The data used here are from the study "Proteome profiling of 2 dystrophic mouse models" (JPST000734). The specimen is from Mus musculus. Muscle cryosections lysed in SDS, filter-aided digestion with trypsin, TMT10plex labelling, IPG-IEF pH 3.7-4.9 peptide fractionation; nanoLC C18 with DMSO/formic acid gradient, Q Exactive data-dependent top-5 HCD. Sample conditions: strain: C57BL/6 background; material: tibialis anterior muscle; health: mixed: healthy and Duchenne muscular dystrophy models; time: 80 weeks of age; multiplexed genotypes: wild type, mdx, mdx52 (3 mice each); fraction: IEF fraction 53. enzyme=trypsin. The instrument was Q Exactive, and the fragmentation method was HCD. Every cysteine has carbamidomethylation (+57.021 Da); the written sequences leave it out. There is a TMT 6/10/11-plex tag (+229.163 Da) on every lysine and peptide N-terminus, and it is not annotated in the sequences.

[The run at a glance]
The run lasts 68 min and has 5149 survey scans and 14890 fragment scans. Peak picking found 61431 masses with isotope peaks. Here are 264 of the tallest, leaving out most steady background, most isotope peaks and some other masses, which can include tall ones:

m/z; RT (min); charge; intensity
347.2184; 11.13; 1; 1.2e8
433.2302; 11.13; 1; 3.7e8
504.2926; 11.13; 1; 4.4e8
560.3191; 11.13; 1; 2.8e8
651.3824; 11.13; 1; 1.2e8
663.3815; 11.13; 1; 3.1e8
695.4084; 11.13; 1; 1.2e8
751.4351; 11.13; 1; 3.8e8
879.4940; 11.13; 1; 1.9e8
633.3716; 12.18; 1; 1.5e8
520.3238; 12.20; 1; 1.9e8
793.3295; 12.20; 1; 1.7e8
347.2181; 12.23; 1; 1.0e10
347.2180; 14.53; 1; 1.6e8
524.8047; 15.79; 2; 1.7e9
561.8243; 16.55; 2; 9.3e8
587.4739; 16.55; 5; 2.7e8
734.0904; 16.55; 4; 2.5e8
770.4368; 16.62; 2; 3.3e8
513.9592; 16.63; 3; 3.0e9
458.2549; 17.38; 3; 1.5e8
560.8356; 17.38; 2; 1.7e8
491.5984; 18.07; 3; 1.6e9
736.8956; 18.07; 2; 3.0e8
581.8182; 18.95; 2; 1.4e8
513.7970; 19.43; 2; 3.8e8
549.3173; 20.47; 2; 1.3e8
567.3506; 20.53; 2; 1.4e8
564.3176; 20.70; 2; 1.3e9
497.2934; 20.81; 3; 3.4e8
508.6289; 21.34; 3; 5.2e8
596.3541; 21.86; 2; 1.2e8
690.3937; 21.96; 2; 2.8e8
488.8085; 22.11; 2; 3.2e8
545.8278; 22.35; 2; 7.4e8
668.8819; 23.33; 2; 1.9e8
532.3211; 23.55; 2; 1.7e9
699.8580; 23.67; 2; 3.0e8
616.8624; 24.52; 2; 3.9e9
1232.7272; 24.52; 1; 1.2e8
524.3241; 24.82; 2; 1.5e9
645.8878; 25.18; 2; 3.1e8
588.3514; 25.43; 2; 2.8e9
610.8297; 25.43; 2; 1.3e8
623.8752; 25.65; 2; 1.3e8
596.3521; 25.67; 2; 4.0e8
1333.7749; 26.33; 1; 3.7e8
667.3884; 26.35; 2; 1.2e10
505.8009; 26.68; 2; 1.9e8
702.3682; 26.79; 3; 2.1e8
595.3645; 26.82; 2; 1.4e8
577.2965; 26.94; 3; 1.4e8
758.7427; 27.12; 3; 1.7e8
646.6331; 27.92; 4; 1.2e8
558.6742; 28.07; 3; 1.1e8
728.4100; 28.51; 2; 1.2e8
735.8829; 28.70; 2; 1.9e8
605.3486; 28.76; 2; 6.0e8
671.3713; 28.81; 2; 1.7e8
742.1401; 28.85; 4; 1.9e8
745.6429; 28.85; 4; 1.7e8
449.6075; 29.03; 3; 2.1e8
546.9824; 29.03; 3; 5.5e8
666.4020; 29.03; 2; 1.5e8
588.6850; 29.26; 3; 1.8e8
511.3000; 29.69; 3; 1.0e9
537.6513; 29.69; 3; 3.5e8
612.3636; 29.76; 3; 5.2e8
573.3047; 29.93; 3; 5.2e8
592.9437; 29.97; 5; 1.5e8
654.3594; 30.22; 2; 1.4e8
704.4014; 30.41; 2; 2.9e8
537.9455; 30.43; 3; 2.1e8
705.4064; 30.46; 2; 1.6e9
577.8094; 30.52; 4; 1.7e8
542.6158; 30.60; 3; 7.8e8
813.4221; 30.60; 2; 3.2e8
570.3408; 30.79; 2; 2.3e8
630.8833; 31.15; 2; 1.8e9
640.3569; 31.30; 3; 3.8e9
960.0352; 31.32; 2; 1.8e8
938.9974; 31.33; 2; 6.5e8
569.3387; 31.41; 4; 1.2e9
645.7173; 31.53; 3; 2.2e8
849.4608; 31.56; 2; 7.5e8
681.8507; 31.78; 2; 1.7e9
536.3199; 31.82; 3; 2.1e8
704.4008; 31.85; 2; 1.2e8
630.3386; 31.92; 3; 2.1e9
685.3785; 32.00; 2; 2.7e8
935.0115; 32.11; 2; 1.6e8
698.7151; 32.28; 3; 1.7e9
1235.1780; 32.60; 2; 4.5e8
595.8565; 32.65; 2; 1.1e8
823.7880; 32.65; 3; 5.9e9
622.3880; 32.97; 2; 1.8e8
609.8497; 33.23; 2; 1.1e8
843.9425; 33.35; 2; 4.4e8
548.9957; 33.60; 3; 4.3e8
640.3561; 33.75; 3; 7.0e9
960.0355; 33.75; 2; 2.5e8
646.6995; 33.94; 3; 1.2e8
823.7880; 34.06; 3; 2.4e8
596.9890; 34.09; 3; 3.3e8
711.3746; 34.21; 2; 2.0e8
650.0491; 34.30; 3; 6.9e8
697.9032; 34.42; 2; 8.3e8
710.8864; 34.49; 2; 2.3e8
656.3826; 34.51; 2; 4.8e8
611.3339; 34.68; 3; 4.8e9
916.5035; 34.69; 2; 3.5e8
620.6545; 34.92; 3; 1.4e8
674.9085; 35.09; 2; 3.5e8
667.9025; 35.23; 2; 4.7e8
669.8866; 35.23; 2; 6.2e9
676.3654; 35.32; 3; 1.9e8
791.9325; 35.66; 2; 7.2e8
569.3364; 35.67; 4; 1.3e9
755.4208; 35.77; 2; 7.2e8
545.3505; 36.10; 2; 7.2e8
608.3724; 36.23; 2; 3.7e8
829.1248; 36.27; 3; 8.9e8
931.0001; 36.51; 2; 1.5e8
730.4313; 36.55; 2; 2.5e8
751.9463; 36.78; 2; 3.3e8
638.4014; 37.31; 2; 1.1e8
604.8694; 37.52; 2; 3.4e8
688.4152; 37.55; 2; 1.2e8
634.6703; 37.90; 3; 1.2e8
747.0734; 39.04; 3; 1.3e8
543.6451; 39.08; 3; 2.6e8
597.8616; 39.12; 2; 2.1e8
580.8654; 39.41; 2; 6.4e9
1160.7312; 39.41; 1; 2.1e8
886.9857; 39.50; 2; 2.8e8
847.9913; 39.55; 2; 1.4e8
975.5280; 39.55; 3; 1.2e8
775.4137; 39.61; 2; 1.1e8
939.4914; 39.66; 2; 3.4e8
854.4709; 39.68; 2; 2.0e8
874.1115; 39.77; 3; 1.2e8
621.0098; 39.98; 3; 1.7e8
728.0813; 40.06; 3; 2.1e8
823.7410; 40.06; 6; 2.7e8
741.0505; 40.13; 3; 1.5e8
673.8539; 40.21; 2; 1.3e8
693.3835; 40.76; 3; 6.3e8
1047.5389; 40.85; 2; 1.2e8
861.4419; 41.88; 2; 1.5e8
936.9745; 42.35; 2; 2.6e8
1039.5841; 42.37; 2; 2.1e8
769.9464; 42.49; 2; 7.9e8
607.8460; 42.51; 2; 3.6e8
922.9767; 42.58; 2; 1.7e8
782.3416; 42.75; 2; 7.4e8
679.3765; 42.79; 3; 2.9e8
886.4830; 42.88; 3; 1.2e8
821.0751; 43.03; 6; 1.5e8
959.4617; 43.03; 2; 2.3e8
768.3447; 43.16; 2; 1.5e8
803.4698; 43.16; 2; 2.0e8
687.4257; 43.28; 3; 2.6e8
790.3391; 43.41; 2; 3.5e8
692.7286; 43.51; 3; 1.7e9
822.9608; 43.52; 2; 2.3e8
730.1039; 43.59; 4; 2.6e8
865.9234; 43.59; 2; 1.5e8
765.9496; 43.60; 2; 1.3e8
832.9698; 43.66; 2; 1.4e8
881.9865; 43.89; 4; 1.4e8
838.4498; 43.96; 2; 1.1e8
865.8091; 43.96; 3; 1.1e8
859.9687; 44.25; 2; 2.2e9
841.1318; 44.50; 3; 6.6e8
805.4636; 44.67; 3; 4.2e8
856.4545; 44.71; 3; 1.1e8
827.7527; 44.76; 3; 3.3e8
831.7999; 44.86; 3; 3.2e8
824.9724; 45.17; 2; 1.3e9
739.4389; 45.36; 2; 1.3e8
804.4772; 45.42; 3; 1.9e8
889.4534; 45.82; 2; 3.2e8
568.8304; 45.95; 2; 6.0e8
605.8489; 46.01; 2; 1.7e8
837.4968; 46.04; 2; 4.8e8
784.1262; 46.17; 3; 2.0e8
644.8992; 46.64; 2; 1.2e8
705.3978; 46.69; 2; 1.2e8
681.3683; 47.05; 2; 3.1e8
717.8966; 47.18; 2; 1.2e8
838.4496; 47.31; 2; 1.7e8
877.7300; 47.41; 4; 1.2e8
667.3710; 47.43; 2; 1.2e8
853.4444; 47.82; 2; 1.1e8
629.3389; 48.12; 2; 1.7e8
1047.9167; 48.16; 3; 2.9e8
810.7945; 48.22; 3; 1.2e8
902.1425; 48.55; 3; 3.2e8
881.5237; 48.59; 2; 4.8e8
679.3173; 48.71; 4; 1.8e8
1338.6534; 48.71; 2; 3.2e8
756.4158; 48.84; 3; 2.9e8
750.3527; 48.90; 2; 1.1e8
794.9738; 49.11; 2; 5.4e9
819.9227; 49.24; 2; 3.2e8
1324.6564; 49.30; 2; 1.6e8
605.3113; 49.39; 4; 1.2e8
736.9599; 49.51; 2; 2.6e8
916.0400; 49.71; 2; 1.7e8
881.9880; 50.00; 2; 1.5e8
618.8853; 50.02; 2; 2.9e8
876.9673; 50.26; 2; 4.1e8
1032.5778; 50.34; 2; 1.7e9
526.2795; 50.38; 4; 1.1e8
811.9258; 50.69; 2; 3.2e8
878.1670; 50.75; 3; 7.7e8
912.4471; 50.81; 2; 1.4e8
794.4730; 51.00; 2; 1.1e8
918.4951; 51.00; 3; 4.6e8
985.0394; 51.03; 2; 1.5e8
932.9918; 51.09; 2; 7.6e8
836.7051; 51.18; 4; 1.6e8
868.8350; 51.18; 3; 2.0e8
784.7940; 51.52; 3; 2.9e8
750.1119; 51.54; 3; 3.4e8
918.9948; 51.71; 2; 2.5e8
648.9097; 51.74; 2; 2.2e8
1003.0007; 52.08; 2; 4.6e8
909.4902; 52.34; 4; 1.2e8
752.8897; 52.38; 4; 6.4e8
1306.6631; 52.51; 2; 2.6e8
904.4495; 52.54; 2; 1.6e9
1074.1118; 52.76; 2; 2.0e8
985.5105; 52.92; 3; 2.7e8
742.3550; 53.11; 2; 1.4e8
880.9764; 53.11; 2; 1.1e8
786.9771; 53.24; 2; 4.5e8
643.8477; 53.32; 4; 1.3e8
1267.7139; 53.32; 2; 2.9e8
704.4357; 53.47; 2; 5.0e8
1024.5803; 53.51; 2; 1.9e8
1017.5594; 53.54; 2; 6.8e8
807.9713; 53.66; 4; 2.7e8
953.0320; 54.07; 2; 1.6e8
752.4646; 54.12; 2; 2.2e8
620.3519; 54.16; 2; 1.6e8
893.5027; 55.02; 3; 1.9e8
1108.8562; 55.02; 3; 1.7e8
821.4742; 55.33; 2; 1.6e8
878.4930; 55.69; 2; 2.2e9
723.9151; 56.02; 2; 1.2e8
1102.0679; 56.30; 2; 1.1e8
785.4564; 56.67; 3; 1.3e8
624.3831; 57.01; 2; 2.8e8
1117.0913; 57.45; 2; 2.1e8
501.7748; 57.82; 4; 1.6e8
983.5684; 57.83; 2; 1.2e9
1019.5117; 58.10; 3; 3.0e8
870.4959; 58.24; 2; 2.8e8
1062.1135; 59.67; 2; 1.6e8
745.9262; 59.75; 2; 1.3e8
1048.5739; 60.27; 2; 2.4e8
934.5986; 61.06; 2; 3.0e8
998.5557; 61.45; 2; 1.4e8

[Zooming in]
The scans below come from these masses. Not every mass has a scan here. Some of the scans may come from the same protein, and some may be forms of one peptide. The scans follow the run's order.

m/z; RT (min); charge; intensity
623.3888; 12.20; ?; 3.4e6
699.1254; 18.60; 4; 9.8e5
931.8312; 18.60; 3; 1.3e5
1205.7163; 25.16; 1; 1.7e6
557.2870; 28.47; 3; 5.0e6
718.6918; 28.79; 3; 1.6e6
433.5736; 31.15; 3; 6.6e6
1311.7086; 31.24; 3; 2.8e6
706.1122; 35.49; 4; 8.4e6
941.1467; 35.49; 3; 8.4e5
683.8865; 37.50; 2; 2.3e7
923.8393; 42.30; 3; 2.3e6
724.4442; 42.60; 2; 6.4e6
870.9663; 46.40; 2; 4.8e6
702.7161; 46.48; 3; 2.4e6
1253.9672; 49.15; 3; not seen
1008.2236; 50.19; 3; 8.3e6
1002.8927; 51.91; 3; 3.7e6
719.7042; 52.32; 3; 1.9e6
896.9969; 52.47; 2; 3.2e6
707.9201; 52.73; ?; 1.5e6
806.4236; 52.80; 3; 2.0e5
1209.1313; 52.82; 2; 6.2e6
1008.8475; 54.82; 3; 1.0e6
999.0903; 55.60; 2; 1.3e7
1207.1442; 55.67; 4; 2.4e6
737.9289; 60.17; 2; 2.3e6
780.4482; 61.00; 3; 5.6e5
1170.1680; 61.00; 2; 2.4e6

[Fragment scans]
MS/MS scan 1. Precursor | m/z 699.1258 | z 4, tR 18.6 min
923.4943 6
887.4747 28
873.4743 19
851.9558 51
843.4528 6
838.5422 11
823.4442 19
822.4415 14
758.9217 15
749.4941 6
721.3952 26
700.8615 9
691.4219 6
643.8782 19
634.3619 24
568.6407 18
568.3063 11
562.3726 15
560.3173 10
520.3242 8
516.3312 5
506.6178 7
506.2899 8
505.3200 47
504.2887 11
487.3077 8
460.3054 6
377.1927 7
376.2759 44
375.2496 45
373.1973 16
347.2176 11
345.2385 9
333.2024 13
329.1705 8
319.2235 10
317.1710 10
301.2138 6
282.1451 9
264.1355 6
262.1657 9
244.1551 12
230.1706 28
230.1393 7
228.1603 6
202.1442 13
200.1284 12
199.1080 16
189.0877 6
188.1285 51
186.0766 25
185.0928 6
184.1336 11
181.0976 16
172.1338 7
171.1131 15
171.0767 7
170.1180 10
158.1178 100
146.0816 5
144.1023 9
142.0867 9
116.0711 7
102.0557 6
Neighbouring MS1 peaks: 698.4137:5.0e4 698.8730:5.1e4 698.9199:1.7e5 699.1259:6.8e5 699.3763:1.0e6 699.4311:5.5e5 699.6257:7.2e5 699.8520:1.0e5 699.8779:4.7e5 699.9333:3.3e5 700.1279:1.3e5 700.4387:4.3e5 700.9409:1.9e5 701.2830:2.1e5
Best match: RKESTPETEEGAPTTSEEK 0.99
Source protein: Small muscular protein (Smpx, Q9DC77)
Fragment annotation: 851.9558 b11^2, 505.3200 y2, 376.2759 y1, 887.4747 b12^2, 230.1706 tag ion, 721.3952 y4, 634.3619 y3, 823.4442 b10^2, 643.8782 b7^2, 568.6407 b11^3 iso1, 758.9217 b9^2, 822.4415 y5, 244.1551 y2-H2O^2, 568.3063 b11^3, 487.3077 y2-H2O, 506.2899 b9^3, 923.4943 y6, 102.0557 imm(E)

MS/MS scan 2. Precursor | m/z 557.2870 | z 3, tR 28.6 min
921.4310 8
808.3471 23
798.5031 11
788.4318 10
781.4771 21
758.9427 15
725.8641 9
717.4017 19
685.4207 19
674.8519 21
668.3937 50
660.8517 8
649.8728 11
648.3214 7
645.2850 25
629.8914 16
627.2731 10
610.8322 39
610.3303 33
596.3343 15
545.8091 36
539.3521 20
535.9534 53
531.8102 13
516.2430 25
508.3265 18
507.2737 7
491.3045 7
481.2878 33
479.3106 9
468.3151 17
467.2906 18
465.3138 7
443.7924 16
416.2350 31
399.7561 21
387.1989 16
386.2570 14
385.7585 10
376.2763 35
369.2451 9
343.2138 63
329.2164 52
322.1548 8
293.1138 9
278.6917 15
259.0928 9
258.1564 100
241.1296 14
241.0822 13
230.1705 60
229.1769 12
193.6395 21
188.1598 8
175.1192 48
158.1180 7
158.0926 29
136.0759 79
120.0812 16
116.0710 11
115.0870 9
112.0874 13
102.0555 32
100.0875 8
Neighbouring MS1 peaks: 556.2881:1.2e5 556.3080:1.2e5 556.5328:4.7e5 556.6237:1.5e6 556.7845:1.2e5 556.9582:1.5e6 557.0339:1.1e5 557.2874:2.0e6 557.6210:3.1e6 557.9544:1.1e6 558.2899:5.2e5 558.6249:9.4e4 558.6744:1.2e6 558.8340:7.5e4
Best match: RVAELYEEEM(+15.99)R 0.99
Source protein: Desmin (Des, P31001)
Fragment annotation: 258.1564 y2-CH4SO, 136.0759 imm(Y), 343.2138 b4^2, 230.1705 tag ion, 535.9534 precursor-CH4SO^3, 668.3937 b4-NH3, 175.1192 y1, 610.8322 b8^2 iso1, 545.8091 b7^2, 481.2878 b6^2, 610.3303 b8^2, 102.0555 imm(E), 158.0926 y1-NH3, 645.2850 y5-CH4SO, 516.2430 y4-CH4SO, 808.3471 y6-CH4SO, 399.7561 b5^2, 674.8519 b9^2, 781.4771 b5-NH3, 193.6395 b1^2, 539.3521 b3-NH3, 685.4207 b4, 468.3151 b2-NH3, 387.1989 y3-CH4SO, 278.6917 b3^2, 112.0874 imm(R-NH3), 798.5031 b5, 921.4310 y7-CH4SO, 322.1548 y2

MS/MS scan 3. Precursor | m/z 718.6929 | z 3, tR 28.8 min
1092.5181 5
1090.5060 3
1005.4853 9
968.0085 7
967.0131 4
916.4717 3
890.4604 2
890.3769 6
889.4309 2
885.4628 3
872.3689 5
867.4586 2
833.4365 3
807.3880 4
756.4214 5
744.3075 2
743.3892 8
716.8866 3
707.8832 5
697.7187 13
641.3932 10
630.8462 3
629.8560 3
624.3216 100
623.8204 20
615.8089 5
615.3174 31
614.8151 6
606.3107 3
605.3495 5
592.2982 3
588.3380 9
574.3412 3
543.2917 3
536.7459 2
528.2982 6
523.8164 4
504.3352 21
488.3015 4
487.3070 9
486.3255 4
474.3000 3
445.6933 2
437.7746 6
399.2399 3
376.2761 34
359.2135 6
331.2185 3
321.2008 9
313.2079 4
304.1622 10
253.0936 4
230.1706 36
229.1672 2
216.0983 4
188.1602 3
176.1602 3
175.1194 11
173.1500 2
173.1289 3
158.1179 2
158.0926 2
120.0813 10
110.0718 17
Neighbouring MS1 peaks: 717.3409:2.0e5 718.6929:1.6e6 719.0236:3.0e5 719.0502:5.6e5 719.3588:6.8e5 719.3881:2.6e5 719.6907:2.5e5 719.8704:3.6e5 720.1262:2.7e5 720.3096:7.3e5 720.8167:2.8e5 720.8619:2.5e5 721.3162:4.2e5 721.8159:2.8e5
Best match: M(+15.99)SQSQFDSLEDHQK 0.99
Source protein: DnaJ homolog subfamily C member 25 (Dnajc25, A2ALW5)
Fragment annotation: 230.1706 tag ion, 376.2761 y1, 504.3352 y2, 110.0718 imm(H), 120.0813 imm(F), 641.3932 y3, 321.2008 y3^2, 487.3070 y2-NH3, 1005.4853 b7-CH4SO, 743.3892 b5-CH4SO, 528.2982 b3-CH4SO, 756.4214 y4, 1092.5181 b8-CH4SO, 486.3255 y2-H2O, 807.3880 b5, 885.4628 y5, 592.2982 b3, 543.2917 y7^2, 889.4309 y13^2, 867.4586 y5-H2O, 890.4604 b6-CH4SO

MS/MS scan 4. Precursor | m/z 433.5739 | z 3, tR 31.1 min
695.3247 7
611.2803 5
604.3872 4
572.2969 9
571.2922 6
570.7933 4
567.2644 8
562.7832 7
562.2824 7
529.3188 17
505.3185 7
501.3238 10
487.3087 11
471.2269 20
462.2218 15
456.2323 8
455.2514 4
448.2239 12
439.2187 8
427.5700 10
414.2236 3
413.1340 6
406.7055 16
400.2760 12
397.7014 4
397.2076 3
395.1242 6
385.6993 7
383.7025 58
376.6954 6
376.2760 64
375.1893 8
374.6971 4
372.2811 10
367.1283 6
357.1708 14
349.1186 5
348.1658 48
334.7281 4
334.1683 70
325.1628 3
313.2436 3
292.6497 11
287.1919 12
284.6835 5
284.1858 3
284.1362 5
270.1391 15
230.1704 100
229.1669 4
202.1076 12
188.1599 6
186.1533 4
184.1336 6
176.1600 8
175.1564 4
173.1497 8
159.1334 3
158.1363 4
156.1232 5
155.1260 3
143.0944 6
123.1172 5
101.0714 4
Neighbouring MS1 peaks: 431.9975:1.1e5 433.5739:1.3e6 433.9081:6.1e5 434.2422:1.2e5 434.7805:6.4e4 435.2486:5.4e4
Best match: GLEQVEK with a calcium ion in place of two protons (+37.947 Da) (unlocalised) 0.90
Source protein: Alpha-actinin-3 (Actn3, O88990)
Fragment annotation: 230.1704 tag ion, 376.2760 y1, 287.1919 b1, 400.2760 b2, 487.3087 y2-H2O, 427.5700 precursor-H2O^3, 372.2811 a2, 567.2644 b3, 505.3185 y2, 695.3247 b4, 604.3872 y3, 101.0714 imm(Q)

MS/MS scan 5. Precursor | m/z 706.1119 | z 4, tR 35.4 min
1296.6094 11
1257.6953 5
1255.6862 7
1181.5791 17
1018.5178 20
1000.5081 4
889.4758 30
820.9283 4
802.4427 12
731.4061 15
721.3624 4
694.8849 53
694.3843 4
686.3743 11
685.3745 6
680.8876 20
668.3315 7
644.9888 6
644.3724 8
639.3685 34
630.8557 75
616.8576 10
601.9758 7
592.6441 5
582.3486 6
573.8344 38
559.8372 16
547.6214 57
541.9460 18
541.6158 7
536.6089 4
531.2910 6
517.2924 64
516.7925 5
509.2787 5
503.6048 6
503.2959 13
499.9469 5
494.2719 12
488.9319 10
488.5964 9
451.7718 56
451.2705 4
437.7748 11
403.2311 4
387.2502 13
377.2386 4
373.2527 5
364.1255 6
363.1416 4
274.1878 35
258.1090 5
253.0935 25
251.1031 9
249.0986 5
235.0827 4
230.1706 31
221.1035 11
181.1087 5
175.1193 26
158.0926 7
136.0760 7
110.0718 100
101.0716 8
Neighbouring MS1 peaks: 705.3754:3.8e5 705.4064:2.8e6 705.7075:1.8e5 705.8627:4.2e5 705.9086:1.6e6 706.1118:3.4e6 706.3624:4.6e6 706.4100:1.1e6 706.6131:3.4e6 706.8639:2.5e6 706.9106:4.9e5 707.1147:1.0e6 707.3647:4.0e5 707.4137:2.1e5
Best match: GKEEMLNQHDYESASLQEVR 0.99
Source protein: Alpha-actinin-3 (Actn3, O88990)
Fragment annotation: 110.0718 imm(H), 630.8557 b7^2, 517.2924 b5^2, 547.6214 b10^3, 451.7718 b4^2, 694.8849 b8^2, 573.8344 b6^2, 274.1878 y2, 230.1706 tag ion, 889.4758 y8, 175.1193 y1, 253.0935 int. HD, 1018.5178 y9, 1181.5791 y10, 731.4061 y6, 387.2502 b3^2, 802.4427 y7, 1296.6094 y11, 686.3743 b8-NH3^2, 644.3724 y5, 101.0716 imm(Q), 601.9758 b11^3, 158.0926 y1-NH3, 136.0760 imm(Y), 531.2910 y4, 644.9888 b12^3, 509.2787 b9^3, 258.1090 int. QE, 1000.5081 y9-H2O, 820.9283 b10^2, 403.2311 y3

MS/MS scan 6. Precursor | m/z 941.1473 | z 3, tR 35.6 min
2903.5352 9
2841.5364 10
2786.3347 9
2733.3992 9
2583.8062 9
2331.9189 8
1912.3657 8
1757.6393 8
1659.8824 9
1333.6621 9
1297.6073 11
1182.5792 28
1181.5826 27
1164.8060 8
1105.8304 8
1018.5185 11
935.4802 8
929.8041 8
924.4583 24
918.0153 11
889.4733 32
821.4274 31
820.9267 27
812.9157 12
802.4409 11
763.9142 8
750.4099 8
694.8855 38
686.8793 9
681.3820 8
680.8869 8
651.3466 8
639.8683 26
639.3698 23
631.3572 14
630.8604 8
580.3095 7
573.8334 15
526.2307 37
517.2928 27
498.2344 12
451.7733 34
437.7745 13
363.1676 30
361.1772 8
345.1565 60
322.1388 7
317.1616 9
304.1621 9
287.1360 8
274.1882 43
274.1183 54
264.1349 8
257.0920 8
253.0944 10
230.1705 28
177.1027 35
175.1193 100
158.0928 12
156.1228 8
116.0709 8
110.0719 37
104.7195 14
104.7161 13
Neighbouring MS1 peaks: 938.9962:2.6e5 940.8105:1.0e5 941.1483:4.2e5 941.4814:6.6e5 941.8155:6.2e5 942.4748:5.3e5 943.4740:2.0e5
Same neutral mass as scan 5, in a different charge state and at about the same time. Recurring here: that scan's b8^2, b10^2, y1, y2, y7, y8, y9 and y10.
Best match: GKEEMLNQHDYESASLQEVR 0.99
Source protein: Alpha-actinin-3 (Actn3, O88990)
Fragment annotation: 175.1193 y1, 274.1882 y2, 694.8855 b8^2, 110.0719 imm(H), 451.7733 b4^2, 889.4733 y8, 821.4274 b10^2 iso1, 1182.5792 y10 iso1, 230.1705 tag ion, 517.2928 b5^2, 820.9267 b10^2, 1181.5826 y10, 573.8334 b6^2, 158.0928 y1-NH3, 802.4409 y7, 1018.5185 y9, 630.8604 b7^2, 935.4802 precursor-NH3^3

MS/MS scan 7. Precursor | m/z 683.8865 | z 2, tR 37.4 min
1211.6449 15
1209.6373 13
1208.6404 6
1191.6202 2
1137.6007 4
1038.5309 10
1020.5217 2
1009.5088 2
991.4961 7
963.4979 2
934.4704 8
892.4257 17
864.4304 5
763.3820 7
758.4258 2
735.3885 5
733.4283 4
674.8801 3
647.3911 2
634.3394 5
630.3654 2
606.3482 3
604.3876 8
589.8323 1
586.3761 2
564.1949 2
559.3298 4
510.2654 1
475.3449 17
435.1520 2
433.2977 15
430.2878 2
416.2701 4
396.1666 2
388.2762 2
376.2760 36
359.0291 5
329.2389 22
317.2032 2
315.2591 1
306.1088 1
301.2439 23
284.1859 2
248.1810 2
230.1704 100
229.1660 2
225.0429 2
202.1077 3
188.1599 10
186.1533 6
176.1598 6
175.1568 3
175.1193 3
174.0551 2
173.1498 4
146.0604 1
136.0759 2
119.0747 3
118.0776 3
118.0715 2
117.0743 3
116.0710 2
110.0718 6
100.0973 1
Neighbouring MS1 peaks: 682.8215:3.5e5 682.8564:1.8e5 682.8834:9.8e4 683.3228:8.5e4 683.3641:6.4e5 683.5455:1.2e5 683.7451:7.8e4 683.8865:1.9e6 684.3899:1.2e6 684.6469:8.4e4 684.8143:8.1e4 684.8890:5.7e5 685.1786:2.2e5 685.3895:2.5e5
Best match: VSW(+31.99)EEVK 0.90
Source protein: Histidine--tRNA ligase, cytoplasmic (Hars1, Q61035)
Fragment annotation: 230.1704 tag ion, 376.2760 y1, 301.2439 a1, 329.2389 b1, 892.4257 b5, 475.3449 y2, 1038.5309 y6, 604.3876 y3, 934.4704 y5-NH3, 763.3820 b4, 991.4961 b6, 634.3394 b3, 864.4304 a5, 735.3885 a4, 733.4283 y4, 416.2701 b2, 606.3482 a3, 674.8801 precursor-H2O^2, 564.1949 int. SW(+31.99)EE, 963.4979 a6, 586.3761 y3-H2O, 388.2762 a2, 435.1520 int. SW(+31.99)E, 1020.5217 y6-H2O, 306.1088 int. SW(+31.99)

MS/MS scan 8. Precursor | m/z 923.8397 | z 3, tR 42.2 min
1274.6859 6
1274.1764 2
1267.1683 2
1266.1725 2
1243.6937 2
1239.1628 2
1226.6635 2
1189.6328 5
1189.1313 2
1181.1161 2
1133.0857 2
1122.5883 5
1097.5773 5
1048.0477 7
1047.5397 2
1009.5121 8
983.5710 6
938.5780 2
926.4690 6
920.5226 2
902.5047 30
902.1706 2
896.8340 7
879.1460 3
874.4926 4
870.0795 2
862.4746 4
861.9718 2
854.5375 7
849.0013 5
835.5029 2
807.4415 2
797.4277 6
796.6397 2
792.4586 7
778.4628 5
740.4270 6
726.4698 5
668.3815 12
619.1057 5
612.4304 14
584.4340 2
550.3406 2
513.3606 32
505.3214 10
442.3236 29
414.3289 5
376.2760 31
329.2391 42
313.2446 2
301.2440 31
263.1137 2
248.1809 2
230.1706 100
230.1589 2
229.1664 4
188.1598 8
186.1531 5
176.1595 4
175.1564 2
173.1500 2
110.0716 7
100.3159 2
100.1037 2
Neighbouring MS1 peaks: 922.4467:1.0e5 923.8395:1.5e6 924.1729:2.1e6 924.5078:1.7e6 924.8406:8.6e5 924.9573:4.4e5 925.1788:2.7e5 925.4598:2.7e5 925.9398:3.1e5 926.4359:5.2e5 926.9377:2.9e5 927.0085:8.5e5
Best match: VLAVNQENEKLM(+15.99)EEYEK 0.99
Source protein: Alpha-actinin-3 (Actn3, O88990)
Fragment annotation: 230.1706 tag ion, 329.2391 b1, 513.3606 b3, 301.2440 a1, 376.2760 y1, 902.5047 precursor-CH4SO^3, 442.3236 b2, 612.4304 b4, 668.3815 y3, 505.3214 y2, 1009.5121 y6-CH4SO, 792.4586 b10^2, 854.5375 b6, 983.5710 b7, 926.4690 y5, 797.4277 y4, 849.0013 b11^2, 414.3289 a2, 1122.5883 y7-CH4SO, 726.4698 b5, 1133.0857 b15^2, 584.4340 a4, 1226.6635 b9

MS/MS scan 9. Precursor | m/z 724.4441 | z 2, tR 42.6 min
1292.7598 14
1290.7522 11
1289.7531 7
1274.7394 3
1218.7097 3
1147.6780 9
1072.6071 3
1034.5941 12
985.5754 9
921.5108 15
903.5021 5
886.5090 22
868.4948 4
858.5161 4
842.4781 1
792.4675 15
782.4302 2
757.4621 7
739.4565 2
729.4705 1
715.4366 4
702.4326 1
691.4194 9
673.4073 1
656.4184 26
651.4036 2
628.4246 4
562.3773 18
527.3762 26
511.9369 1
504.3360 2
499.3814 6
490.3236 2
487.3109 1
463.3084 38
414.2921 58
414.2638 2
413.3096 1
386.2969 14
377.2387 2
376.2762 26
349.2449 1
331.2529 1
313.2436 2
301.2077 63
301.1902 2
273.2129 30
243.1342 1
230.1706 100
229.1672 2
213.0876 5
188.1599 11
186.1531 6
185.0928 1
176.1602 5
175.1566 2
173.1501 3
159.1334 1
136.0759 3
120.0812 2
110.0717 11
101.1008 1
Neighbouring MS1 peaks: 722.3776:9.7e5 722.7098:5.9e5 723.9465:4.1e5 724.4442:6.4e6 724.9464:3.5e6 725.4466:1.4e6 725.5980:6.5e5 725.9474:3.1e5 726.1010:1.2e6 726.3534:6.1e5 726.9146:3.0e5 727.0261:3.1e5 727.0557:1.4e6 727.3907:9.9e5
Best match: ALLETEVSK 0.99
Source protein: AP-4 complex subunit sigma-1 (Ap4s1, Q9WVL1)
Fragment annotation: 230.1706 tag ion, 301.2077 b1, 414.2921 b2, 463.3084 y2, 273.2129 a1, 376.2762 y1, 656.4184 b4, 527.3762 b3, 886.5090 b6, 562.3773 y3, 792.4675 y5, 921.5108 y6, 386.2969 a2, 1034.5941 y7, 1147.6780 y8, 691.4194 y4, 985.5754 b7, 757.4621 b5, 499.3814 a3, 903.5021 y6-H2O, 868.4948 b6-H2O, 628.4246 a4, 715.4366 precursor-H2O^2, 858.5161 a6, 1072.6071 b8, 739.4565 b5-H2O, 729.4705 a5, 243.1342 int. LE, 673.4073 y4-H2O

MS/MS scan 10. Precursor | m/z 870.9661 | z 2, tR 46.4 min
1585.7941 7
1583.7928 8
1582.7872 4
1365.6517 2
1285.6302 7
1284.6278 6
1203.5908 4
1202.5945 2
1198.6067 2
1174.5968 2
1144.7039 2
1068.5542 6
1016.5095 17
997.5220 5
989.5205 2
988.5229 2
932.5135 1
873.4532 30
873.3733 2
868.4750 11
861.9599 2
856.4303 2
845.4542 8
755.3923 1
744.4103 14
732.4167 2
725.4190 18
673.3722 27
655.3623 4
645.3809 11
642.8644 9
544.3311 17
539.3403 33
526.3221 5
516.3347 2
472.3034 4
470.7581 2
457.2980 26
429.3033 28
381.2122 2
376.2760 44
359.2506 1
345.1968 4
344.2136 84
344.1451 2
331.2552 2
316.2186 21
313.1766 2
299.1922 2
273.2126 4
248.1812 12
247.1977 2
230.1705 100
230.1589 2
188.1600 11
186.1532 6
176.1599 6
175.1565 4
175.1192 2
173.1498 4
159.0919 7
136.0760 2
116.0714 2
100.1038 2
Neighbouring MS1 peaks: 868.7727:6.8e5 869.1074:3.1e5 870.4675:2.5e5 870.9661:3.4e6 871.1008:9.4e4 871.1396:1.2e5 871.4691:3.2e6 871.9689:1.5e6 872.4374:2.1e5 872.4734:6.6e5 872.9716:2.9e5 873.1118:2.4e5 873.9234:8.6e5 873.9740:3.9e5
Best match: NISEAEE(+14.02)WYK 0.90
Source protein: Desmin (Des, P31001)
Fragment annotation: 230.1705 tag ion, 344.2136 b1, 376.2760 y1, 539.3403 y2, 873.4532 b6, 429.3033 a2, 673.3722 b4, 457.2980 b2, 316.2186 a1, 725.4190 y3, 1016.5095 b7, 544.3311 b3, 744.4103 b5, 868.4750 y4, 645.3809 a4, 845.4542 a6, 159.0919 imm(W), 1285.6302 y8 iso1, 1284.6278 y8, 1068.5542 y6, 997.5220 y5, 526.3221 b3-H2O, 655.3623 b4-H2O, 1174.5968 a8, 136.0760 imm(Y), 1202.5945 b8, 344.1451 int. AEE(+14.02), 861.9599 precursor-H2O^2, 856.4303 b6-NH3, 516.3347 a3, 1365.6517 b9, 359.2506 y1-NH3

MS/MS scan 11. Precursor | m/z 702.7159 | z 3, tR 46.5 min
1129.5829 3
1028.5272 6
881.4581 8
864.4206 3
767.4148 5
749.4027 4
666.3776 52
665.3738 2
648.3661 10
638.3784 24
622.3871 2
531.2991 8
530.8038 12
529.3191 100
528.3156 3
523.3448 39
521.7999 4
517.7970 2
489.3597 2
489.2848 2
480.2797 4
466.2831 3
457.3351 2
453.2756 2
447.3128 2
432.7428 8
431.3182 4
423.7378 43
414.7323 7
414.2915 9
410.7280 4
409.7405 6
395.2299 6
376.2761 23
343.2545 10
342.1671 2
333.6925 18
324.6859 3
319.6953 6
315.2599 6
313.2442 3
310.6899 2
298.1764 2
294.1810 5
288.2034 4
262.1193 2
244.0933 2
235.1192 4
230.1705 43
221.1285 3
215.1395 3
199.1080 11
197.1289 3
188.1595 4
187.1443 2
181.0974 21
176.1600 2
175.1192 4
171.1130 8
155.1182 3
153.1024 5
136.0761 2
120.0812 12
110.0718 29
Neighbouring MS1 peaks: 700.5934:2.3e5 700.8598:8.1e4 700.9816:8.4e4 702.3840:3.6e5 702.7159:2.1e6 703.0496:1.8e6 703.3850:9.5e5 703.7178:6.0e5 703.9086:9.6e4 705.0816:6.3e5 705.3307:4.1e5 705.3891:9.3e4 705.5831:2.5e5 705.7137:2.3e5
Best match: IADHPTLTFNEDFK 0.99
Source protein: Sorting nexin-7 (Snx7, Q9CY18)
Fragment annotation: 529.3191 b3, 666.3776 b4, 230.1705 tag ion, 423.7378 b6-H2O^2, 523.3448 y2, 110.0718 imm(H), 638.3784 y3, 376.2761 y1, 181.0974 int. PT-H2O, 333.6925 b4^2, 120.0812 imm(F), 530.8038 b8-H2O^2, 199.1080 int. PT, 343.2545 b1, 648.3661 b4-H2O, 414.2915 b2, 881.4581 y5, 171.1130 int. PT-CO, 432.7428 b6^2, 315.2599 a1, 1028.5272 y6, 767.4148 y4, 749.4027 y4-H2O, 480.2797 b7-H2O^2, 235.1192 int. HP, 324.6859 b4-H2O^2, 1129.5829 y7, 215.1395 int. TL, 197.1289 int. TL-H2O, 244.0933 int. NE, 187.1443 int. TL-CO, 262.1193 int. FN, 489.2848 b7^2

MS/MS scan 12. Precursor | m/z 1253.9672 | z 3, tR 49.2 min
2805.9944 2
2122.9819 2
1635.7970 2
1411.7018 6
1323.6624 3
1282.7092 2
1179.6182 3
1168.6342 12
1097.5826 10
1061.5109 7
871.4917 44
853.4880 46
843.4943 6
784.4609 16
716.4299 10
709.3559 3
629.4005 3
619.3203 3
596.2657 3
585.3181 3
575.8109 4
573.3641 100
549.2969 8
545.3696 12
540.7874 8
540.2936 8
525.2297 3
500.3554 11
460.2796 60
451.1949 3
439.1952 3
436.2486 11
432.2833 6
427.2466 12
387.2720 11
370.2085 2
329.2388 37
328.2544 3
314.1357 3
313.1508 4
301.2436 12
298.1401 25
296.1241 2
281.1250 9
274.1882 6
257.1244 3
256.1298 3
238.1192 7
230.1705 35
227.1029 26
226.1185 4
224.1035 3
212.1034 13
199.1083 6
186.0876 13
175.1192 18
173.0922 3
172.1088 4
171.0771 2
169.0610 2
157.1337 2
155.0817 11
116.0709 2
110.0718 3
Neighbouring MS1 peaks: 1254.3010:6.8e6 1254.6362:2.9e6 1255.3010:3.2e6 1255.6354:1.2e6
Best match: VMLPNSPEALGQATPGTSSGPGASSGPGGDHSELIVR 0.99
Source protein: Elongation factor 1-delta (Eef1d, Q91VK2)
Fragment annotation: 573.3641 b3, 460.2796 b2, 853.4880 y7, 871.4917 b6, 329.2388 b1, 230.1705 tag ion, 227.1029 int. PE, 298.1401 int. PEA, 175.1192 y1, 784.4609 b5, 212.1034 int. PN, 186.0876 int. GQ, 1168.6342 b9, 427.2466 y7^2, 545.3696 a3, 301.2436 a1, 500.3554 y4, 387.2720 y3, 155.0817 int. PG, 1097.5826 b8, 716.4299 y6, 238.1192 int. TPG-H2O, 1061.5109 y23^2, 274.1882 y2, 199.1083 int. TP, 432.2833 a2, 843.4943 a6, 313.1508 int. PGAS, 226.1185 int. PGA, 1179.6182 y11, 1323.6624 y13, 314.1357 int. SPE, 256.1298 int. TPG, 596.2657 int. PNSPEA, 525.2297 int. PNSPE, 110.0718 imm(H), 173.0922 int. AT, 257.1244 int. GQA, 629.4005 y5, 1635.7970 y17, 296.1241 int. SPE-H2O, 370.2085 int. ALGQ

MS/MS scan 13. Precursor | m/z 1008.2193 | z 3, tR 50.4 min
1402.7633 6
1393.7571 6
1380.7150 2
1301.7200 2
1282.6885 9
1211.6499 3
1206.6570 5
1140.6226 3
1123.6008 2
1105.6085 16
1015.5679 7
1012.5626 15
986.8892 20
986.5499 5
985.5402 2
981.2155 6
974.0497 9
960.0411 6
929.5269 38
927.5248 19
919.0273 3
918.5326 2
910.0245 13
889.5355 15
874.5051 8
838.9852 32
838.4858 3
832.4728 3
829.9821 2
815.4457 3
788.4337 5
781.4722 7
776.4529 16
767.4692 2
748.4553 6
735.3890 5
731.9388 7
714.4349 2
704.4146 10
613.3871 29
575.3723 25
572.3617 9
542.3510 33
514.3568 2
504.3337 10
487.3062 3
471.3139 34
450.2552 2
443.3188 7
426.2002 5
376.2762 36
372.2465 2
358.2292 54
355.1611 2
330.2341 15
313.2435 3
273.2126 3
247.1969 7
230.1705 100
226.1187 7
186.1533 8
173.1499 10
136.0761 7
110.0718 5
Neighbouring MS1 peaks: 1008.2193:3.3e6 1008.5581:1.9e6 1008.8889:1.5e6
Best match: QLAAYITDKVDAAQM(+15.99)PQEAQK 0.99
Source protein: Dystrophin (Dmd, P11531)
Fragment annotation: 230.1705 tag ion, 358.2292 b1, 929.5269 y6, 376.2762 y1, 471.3139 b2, 542.3510 b3, 838.9852 b11^2, 613.3871 b4, 575.3723 y3, 986.8892 precursor-CH4SO^3, 1105.6085 b8, 776.4529 b5, 330.2341 a1, 1012.5626 y7-CH4SO, 889.5355 b6, 910.0245 b13^2, 504.3337 y2, 704.4146 y4, 572.3617 int. DKV, 1282.6885 y10-CH4SO, 974.0497 b14^2, 874.5051 b12^2, 136.0761 imm(Y), 226.1187 int. PQ, 781.4722 b10^2, 443.3188 a2, 731.9388 b9^2, 748.4553 a5, 426.2002 int. PQEA, 1140.6226 y8-CH4SO, 815.4457 y5-NH3, 832.4728 y5, 487.3062 y2-NH3, 829.9821 b11-H2O^2, 514.3568 a3, 355.1611 int. PQE

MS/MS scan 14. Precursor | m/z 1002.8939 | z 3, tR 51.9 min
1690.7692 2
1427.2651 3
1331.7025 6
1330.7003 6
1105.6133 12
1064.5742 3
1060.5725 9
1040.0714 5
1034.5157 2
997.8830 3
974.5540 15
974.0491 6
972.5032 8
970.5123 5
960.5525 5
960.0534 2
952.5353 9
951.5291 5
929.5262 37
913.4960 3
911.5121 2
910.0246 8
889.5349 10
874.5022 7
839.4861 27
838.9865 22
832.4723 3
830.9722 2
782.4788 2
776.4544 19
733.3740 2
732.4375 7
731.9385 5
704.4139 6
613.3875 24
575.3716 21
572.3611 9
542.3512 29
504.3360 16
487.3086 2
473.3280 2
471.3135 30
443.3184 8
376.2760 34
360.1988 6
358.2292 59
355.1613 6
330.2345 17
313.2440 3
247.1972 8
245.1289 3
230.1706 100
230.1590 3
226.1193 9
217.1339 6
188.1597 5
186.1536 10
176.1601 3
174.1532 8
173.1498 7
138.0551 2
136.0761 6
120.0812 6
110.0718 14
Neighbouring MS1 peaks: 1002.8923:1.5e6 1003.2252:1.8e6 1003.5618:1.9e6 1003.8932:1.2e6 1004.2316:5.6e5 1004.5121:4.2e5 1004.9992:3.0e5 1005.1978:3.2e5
Against scan 13, this peptide measures about 15.98 Da lighter. Shared peaks include that scan's b13^2, b14^2, y1, y2, y3, y4, y5 and y6.
Best match: QLAAYITDKVDAAQMPQEAQK 0.99
Source protein: Dystrophin (Dmd, P11531)
Fragment annotation: 230.1706 tag ion, 358.2292 b1, 929.5262 y6, 376.2760 y1, 471.3135 b2, 542.3512 b3, 839.4861 b11^2 iso1, 613.3875 b4, 838.9865 b11^2, 575.3716 y3, 776.4544 b5, 330.2345 a1, 504.3360 y2, 1105.6133 b8, 889.5349 b6, 226.1193 int. PQ, 1060.5725 y7, 572.3611 int. DKV, 443.3184 a2, 910.0246 b13^2, 732.4375 b9^2 iso1, 874.5022 b12^2, 974.0491 b14^2, 1331.7025 y10 iso1, 704.4139 y4, 1330.7003 y10, 355.1613 int. PQE, 136.0761 imm(Y), 951.5291 y13^2, 731.9385 b9^2, 832.4723 y5, 487.3086 y2-NH3, 911.5121 y6-H2O

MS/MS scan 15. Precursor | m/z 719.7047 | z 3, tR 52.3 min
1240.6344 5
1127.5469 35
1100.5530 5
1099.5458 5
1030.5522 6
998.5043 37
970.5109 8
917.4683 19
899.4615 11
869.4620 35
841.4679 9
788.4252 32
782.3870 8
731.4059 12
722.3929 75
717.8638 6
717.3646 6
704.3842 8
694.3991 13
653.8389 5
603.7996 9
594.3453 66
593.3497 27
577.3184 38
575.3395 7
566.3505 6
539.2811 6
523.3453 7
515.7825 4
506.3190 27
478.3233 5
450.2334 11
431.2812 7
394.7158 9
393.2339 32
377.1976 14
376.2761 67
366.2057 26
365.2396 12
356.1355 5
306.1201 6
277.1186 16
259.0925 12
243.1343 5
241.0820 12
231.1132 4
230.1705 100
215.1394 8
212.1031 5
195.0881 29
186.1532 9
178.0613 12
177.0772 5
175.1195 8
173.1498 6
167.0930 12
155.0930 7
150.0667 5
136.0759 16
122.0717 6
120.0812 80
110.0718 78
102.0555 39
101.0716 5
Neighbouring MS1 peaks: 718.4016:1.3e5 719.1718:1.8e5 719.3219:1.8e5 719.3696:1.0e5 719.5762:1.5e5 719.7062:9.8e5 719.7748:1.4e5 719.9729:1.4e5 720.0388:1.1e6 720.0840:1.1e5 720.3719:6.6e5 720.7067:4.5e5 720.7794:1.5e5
Best match: YLSEFEEIEGHW(+31.99)K 0.90
Source protein: Dystrophin (Dmd, P11531)
Fragment annotation: 230.1705 tag ion, 120.0812 imm(F), 110.0718 imm(H), 722.3929 b4, 376.2761 y1, 594.3453 y2, 102.0555 imm(E), 577.3184 y2-NH3, 998.5043 b6, 1127.5469 b7, 869.4620 b5, 788.4252 y4, 393.2339 b1, 195.0881 int. GH, 593.3497 b3, 506.3190 b2, 366.2057 y3^2, 917.4683 y5, 277.1186 int. EF, 136.0759 imm(Y), 694.3991 a4, 365.2396 a1, 241.0820 int. EE-H2O, 731.4059 y3, 167.0930 int. GH-CO, 259.0925 int. EE, 450.2334 y5-H2O^2, 899.4615 y5-H2O, 394.7158 y4^2, 841.4679 a5, 970.5109 a6, 704.3842 b4-H2O, 782.3870 b11^2, 215.1394 int. EI-CO, 575.3395 b3-H2O, 1030.5522 y6, 1100.5530 a7 iso1, 243.1343 int. EI, 1240.6344 b8, 478.3233 a2, 1099.5458 a7, 356.1355 int. HW(+31.99), 515.7825 y6^2

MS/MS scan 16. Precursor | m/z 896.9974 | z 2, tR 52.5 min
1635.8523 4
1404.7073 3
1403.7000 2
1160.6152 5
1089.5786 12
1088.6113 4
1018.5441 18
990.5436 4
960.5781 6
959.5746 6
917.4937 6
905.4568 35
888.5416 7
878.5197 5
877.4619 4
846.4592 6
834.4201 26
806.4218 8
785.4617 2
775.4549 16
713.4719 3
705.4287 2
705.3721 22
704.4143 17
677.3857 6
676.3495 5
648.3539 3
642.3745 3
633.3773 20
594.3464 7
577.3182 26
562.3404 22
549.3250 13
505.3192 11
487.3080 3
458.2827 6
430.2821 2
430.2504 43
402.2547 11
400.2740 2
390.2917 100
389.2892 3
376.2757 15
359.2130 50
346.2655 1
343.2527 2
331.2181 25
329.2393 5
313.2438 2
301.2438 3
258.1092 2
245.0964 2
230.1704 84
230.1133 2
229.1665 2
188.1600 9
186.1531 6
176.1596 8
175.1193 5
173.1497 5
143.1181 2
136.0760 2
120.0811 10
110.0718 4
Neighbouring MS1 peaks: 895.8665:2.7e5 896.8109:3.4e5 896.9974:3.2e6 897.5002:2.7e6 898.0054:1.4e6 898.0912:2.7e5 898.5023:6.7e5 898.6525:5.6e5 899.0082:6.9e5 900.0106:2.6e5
Best match: unassigned

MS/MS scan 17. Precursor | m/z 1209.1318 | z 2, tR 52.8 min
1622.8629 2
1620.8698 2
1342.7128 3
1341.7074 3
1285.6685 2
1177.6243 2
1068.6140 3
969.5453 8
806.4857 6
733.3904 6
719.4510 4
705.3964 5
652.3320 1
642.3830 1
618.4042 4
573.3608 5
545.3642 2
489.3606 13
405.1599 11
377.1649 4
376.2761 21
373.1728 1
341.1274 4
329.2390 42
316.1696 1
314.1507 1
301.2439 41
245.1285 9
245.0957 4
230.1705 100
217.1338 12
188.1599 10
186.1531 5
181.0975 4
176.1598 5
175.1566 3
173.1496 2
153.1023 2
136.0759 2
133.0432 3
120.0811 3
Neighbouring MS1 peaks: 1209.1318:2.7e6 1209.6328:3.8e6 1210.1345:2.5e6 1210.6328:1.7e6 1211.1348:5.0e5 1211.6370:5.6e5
Best match: VPFCPM(+15.99)VGSEVYSTEIK 0.99
Source protein: RuvB-like 1 (Ruvbl1, P60122)
Fragment annotation: 230.1705 tag ion, 329.2390 b1, 301.2439 a1, 376.2761 y1, 489.3606 y2, 217.1338 int. PF-CO, 405.1599 int. PFC, 245.1285 int. PF, 969.5453 y6, 806.4857 y5, 733.3904 b4, 705.3964 a4, 573.3608 b3, 618.4042 y3, 245.0957 int. PM(+15.99), 719.4510 y4, 120.0811 imm(F), 1068.6140 y7, 1342.7128 y10 iso1, 1341.7074 y10, 133.0432 imm(C(cam)), 545.3642 a3, 1620.8698 y13-CH4SO, 136.0759 imm(Y), 373.1728 int. VGSE

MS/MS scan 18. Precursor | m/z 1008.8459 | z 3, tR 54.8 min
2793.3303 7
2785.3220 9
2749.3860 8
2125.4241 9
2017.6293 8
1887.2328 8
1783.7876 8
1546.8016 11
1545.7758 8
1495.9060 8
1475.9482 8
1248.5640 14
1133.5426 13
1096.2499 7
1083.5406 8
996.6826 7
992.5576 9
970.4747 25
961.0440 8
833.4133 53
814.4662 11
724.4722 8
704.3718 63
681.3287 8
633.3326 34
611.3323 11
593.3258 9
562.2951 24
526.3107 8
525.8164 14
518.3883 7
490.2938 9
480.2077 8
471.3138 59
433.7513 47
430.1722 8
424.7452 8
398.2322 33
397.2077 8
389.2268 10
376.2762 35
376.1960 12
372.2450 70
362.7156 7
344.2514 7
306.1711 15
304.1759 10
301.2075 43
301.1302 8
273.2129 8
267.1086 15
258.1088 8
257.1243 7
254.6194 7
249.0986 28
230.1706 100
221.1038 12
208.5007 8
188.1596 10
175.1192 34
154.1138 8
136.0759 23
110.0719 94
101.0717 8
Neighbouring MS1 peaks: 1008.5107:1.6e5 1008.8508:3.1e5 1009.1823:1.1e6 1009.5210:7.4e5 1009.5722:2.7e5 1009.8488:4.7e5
Best match: VEH(+15.99)IAALAQELNELDYHEAASVNSR 0.70
Source protein: Alpha-actinin-3 (Actn3, O88990), if the peptide is right
Fragment annotation: 230.1706 tag ion, 110.0719 imm(H), 704.3718 y7, 833.4133 y8, 433.7513 b6^2, 175.1192 y1, 633.3326 y6, 398.2322 b5^2, 249.0986 int. HE-H2O, 970.4747 y9, 562.2951 y5, 136.0759 imm(Y), 267.1086 int. HE, 306.1711 b3^2, 525.8164 b8^2, 1248.5640 y11, 1133.5426 y10, 376.1960 y3, 611.3323 b3, 389.2268 b5-H2O^2, 593.3258 b3-H2O, 490.2938 b7^2, 424.7452 b6-H2O^2, 101.0717 imm(Q), 681.3287 y12^2, 430.1722 int. YHE, 258.1088 int. QE, 301.1302 int. YH, 362.7156 b4^2

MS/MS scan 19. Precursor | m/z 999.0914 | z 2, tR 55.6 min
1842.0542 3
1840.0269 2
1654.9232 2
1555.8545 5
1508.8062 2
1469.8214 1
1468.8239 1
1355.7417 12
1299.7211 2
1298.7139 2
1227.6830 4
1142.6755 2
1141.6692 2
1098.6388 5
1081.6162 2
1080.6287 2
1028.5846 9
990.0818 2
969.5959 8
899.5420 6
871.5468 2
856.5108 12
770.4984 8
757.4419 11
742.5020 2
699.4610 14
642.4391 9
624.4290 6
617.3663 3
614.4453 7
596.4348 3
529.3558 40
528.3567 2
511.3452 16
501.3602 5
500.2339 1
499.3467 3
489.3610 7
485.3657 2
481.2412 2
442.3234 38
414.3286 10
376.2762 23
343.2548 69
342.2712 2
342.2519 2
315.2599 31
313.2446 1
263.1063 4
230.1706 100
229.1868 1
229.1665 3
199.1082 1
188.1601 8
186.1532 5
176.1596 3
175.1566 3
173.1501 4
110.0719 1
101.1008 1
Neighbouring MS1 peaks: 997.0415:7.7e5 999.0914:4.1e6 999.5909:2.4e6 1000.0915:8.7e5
Best match: LVSIGAEEIVD(-18.01)GNLK 0.85
Source protein: Alpha-actinin-3 (Actn3, O88990)
Fragment annotation: 230.1706 tag ion, 343.2548 b1, 529.3558 b3, 442.3234 b2, 315.2599 a1, 376.2762 y1, 511.3452 b3-H2O, 699.4610 b5, 1355.7417 y11, 856.5108 y6, 757.4419 y5, 414.3286 a2, 642.4391 b4, 1028.5846 b8, 770.4984 b6, 969.5959 y7, 614.4453 a4, 489.3610 y2, 624.4290 b4-H2O, 899.5420 b7, 1098.6388 y8, 1555.8545 y13, 501.3602 a3, 1227.6830 y9, 1142.6755 b9 iso1, 1299.7211 y10 iso1, 1141.6692 b9, 1654.9232 y14, 742.5020 a6, 990.0818 precursor-H2O^2, 1298.7139 y10, 871.5468 a7, 1080.6287 y8-H2O, 1081.6162 y8-NH3, 1508.8062 b13, 1469.8214 y12 iso1, 1468.8239 y12

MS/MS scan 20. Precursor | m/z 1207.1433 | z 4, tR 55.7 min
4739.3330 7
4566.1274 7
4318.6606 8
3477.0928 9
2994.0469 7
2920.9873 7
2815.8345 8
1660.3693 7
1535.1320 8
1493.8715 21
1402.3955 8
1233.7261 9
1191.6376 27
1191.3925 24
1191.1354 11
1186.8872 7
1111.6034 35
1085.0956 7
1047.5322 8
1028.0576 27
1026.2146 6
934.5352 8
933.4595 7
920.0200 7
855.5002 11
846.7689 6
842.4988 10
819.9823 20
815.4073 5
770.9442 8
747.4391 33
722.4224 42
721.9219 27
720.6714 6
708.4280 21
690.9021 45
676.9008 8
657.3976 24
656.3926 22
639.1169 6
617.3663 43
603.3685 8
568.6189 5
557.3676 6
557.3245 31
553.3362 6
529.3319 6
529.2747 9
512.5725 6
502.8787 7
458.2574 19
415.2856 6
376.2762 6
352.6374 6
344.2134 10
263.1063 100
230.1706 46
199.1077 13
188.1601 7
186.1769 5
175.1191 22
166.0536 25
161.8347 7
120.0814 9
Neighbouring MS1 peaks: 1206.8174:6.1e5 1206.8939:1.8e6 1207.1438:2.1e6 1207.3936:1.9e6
Best match: NNVVSVNKEPVAETDIM(+15.99)ATN(+0.98)GVVYAINTVLQPPANRPQER picked at isotope +2 0.90
Source protein: Transforming growth factor-beta-induced protein ig-h3 (Tgfbi, P82198)
Fragment annotation: 230.1706 tag ion, 722.4224 b9^2 iso1, 1111.6034 y20^2, 557.3245 b3, 721.9219 b9^2, 1028.0576 b15^2, 657.3976 b8^2, 656.3926 b4, 175.1191 y1, 819.9823 b11^2, 458.2574 b2, 855.5002 b12^2, 344.2134 b1, 842.4988 b6, 529.2747 y4, 1047.5322 y9-NH3, 920.0200 b13^2, 529.3319 a3

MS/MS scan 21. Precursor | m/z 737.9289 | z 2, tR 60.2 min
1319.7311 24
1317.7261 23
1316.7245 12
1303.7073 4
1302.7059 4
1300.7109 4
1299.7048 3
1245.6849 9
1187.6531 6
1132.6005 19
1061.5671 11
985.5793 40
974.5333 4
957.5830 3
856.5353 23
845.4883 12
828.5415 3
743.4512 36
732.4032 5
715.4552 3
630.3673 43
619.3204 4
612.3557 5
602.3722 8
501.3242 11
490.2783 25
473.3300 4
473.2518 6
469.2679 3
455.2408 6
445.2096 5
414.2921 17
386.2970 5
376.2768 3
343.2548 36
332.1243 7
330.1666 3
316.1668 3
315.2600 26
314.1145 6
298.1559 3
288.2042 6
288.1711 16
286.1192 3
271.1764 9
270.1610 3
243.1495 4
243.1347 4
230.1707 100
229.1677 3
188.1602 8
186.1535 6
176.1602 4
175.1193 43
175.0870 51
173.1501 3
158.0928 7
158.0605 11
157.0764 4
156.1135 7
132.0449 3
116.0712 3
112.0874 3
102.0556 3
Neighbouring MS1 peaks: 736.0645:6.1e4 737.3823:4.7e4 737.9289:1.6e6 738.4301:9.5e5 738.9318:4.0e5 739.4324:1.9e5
Best match: LASELLEW(+15.99)IR 0.90
Source protein: Alpha-actinin-3 (Actn3, O88990) (or a close relative)
Fragment annotation: 230.1707 tag ion, 630.3673 b4, 175.1193 y1, 985.5793 b7, 743.4512 b5, 343.2548 b1, 315.2600 a1, 490.2783 y3, 856.5353 b6, 1132.6005 y9, 414.2921 b2, 288.1711 int. W(+15.99)I-CO, 845.4883 y6, 501.3242 b3, 1061.5671 y8, 271.1764 y2-NH3, 602.3722 a4, 158.0928 y1-NH3, 332.1243 int. EW(+15.99), 1187.6531 b8, 473.2518 y3-NH3, 288.2042 y2, 314.1145 int. EW(+15.99)-H2O, 445.2096 int. LEW(+15.99), 612.3557 b4-H2O, 732.4032 y5, 386.2970 a2, 619.3204 y4, 473.3300 a3, 243.1347 int. EL, 974.5333 y7, 330.1666 int. SEL, 316.1668 int. W(+15.99)I, 828.5415 a6, 112.0874 imm(R-NH3), 715.4552 a5, 957.5830 a7, 102.0556 imm(E)

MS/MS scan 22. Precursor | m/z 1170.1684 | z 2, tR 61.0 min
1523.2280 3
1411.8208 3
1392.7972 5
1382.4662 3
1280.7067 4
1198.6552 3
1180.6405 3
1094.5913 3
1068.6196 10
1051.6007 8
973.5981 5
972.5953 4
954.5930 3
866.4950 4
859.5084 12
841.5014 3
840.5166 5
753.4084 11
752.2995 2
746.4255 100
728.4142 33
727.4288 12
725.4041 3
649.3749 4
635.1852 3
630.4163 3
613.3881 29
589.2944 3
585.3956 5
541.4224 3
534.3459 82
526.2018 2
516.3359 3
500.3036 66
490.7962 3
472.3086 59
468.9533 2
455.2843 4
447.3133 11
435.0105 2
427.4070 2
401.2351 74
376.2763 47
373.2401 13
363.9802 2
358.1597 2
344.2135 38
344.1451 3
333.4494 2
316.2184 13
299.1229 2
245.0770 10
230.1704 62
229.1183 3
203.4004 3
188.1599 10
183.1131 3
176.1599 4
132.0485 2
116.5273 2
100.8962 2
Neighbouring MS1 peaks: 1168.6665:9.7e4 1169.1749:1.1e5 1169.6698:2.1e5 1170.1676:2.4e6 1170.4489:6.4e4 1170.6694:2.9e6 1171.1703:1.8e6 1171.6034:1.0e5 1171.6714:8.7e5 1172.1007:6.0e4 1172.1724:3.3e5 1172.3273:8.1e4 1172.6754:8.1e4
Best match: NGVIHFIDELLIPDSAK 0.90
Source protein: Transforming growth factor-beta-induced protein ig-h3 (Tgfbi, P82198)
Fragment annotation: 746.4255 y5, 534.3459 y3, 401.2351 b2, 500.3036 b3, 230.1704 tag ion, 472.3086 a3, 376.2763 y1, 344.2135 b1, 728.4142 y5-H2O, 613.3881 b4, 373.2401 a2, 316.2184 a1, 859.5084 y6, 447.3133 y2, 245.0770 int. DE, 973.5981 y7 iso1, 585.3956 a4, 972.5953 y7, 649.3749 y4, 841.5014 y6-H2O, 516.3359 y3-H2O, 229.1183 int. ID, 358.1597 int. IDE

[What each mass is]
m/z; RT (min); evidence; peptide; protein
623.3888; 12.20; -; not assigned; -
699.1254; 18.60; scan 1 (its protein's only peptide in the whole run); RKESTPETEEGAPTTSEEK; Smpx (rests on one peptide)
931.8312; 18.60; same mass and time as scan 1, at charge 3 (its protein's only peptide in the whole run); RKESTPETEEGAPTTSEEK; Smpx (rests on one peptide)
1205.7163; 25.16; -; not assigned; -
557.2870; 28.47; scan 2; RVAELYEEEM(+15.99)R; Des
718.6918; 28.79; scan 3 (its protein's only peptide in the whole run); M(+15.99)SQSQFDSLEDHQK; Dnajc25 (rests on one peptide)
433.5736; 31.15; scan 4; GLEQVEK plus a calcium ion in place of two protons (+37.947 Da), site not determined; Actn3
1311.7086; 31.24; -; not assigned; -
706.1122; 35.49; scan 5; GKEEMLNQHDYESASLQEVR; Actn3
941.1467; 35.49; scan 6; GKEEMLNQHDYESASLQEVR; Actn3
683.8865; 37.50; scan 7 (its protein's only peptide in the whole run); VSW(+31.99)EEVK; Hars1 (rests on one peptide)
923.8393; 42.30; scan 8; VLAVNQENEKLM(+15.99)EEYEK; Actn3
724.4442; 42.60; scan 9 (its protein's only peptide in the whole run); ALLETEVSK; Ap4s1 (rests on one peptide)
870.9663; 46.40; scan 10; NISEAEE(+14.02)WYK; Des
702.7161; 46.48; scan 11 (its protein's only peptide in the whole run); IADHPTLTFNEDFK; Snx7 (rests on one peptide)
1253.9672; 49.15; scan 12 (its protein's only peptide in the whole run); VMLPNSPEALGQATPGTSSGPGASSGPGGDHSELIVR; Eef1d (rests on one peptide)
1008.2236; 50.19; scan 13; QLAAYITDKVDAAQM(+15.99)PQEAQK; Dmd
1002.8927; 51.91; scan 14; QLAAYITDKVDAAQMPQEAQK; Dmd
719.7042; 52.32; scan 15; YLSEFEEIEGHW(+31.99)K; Dmd
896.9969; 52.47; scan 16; not assigned; -
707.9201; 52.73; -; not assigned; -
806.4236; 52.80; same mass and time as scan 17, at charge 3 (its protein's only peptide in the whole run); VPFCPM(+15.99)VGSEVYSTEIK; Ruvbl1 (rests on one peptide)
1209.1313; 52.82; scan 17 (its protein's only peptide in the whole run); VPFCPM(+15.99)VGSEVYSTEIK; Ruvbl1 (rests on one peptide)
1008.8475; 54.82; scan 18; VEH(+15.99)IAALAQELNELDYHEAASVNSR (uncertain); Actn3, if the peptide is right
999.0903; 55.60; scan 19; LVSIGAEEIVD(-18.01)GNLK; Actn3
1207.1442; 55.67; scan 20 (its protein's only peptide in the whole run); NNVVSVNKEPVAETDIM(+15.99)ATN(+0.98)GVVYAINTVLQPPANRPQER picked at isotope +2; Tgfbi (rests on one peptide)
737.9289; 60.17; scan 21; LASELLEW(+15.99)IR; Actn3 (or a close relative)
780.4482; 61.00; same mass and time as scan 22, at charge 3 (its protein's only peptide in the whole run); NGVIHFIDELLIPDSAK; Tgfbi (rests on one peptide)
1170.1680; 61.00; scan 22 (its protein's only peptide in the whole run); NGVIHFIDELLIPDSAK; Tgfbi (rests on one peptide)

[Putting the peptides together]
- Scans 2 and 10: 2 peptides of Desmin (Des, P31001). These scans cover residues 149-159 and 287-296 of its 469 residues.
- Scans 4, 5, 6, 8, 19 and 21: 5 peptides of Alpha-actinin-3 (Actn3, O88990). These scans cover residues 120-134, 278-304, 383-389 and 425-444 of its 900 residues. 1 of the peptides could also come from a close relative. Scan 18 may belong here too.
- Scans 13, 14 and 15: 2 peptides of Dystrophin (Dmd, P11531). These scans cover residues 1020-1032 and 1394-1414 of its 3678 residues.
- Scans 20 and 22: 2 peptides of Transforming growth factor-beta-induced protein ig-h3 (Tgfbi, P82198). These scans cover residues 361-377 and 603-642 of its 683 residues.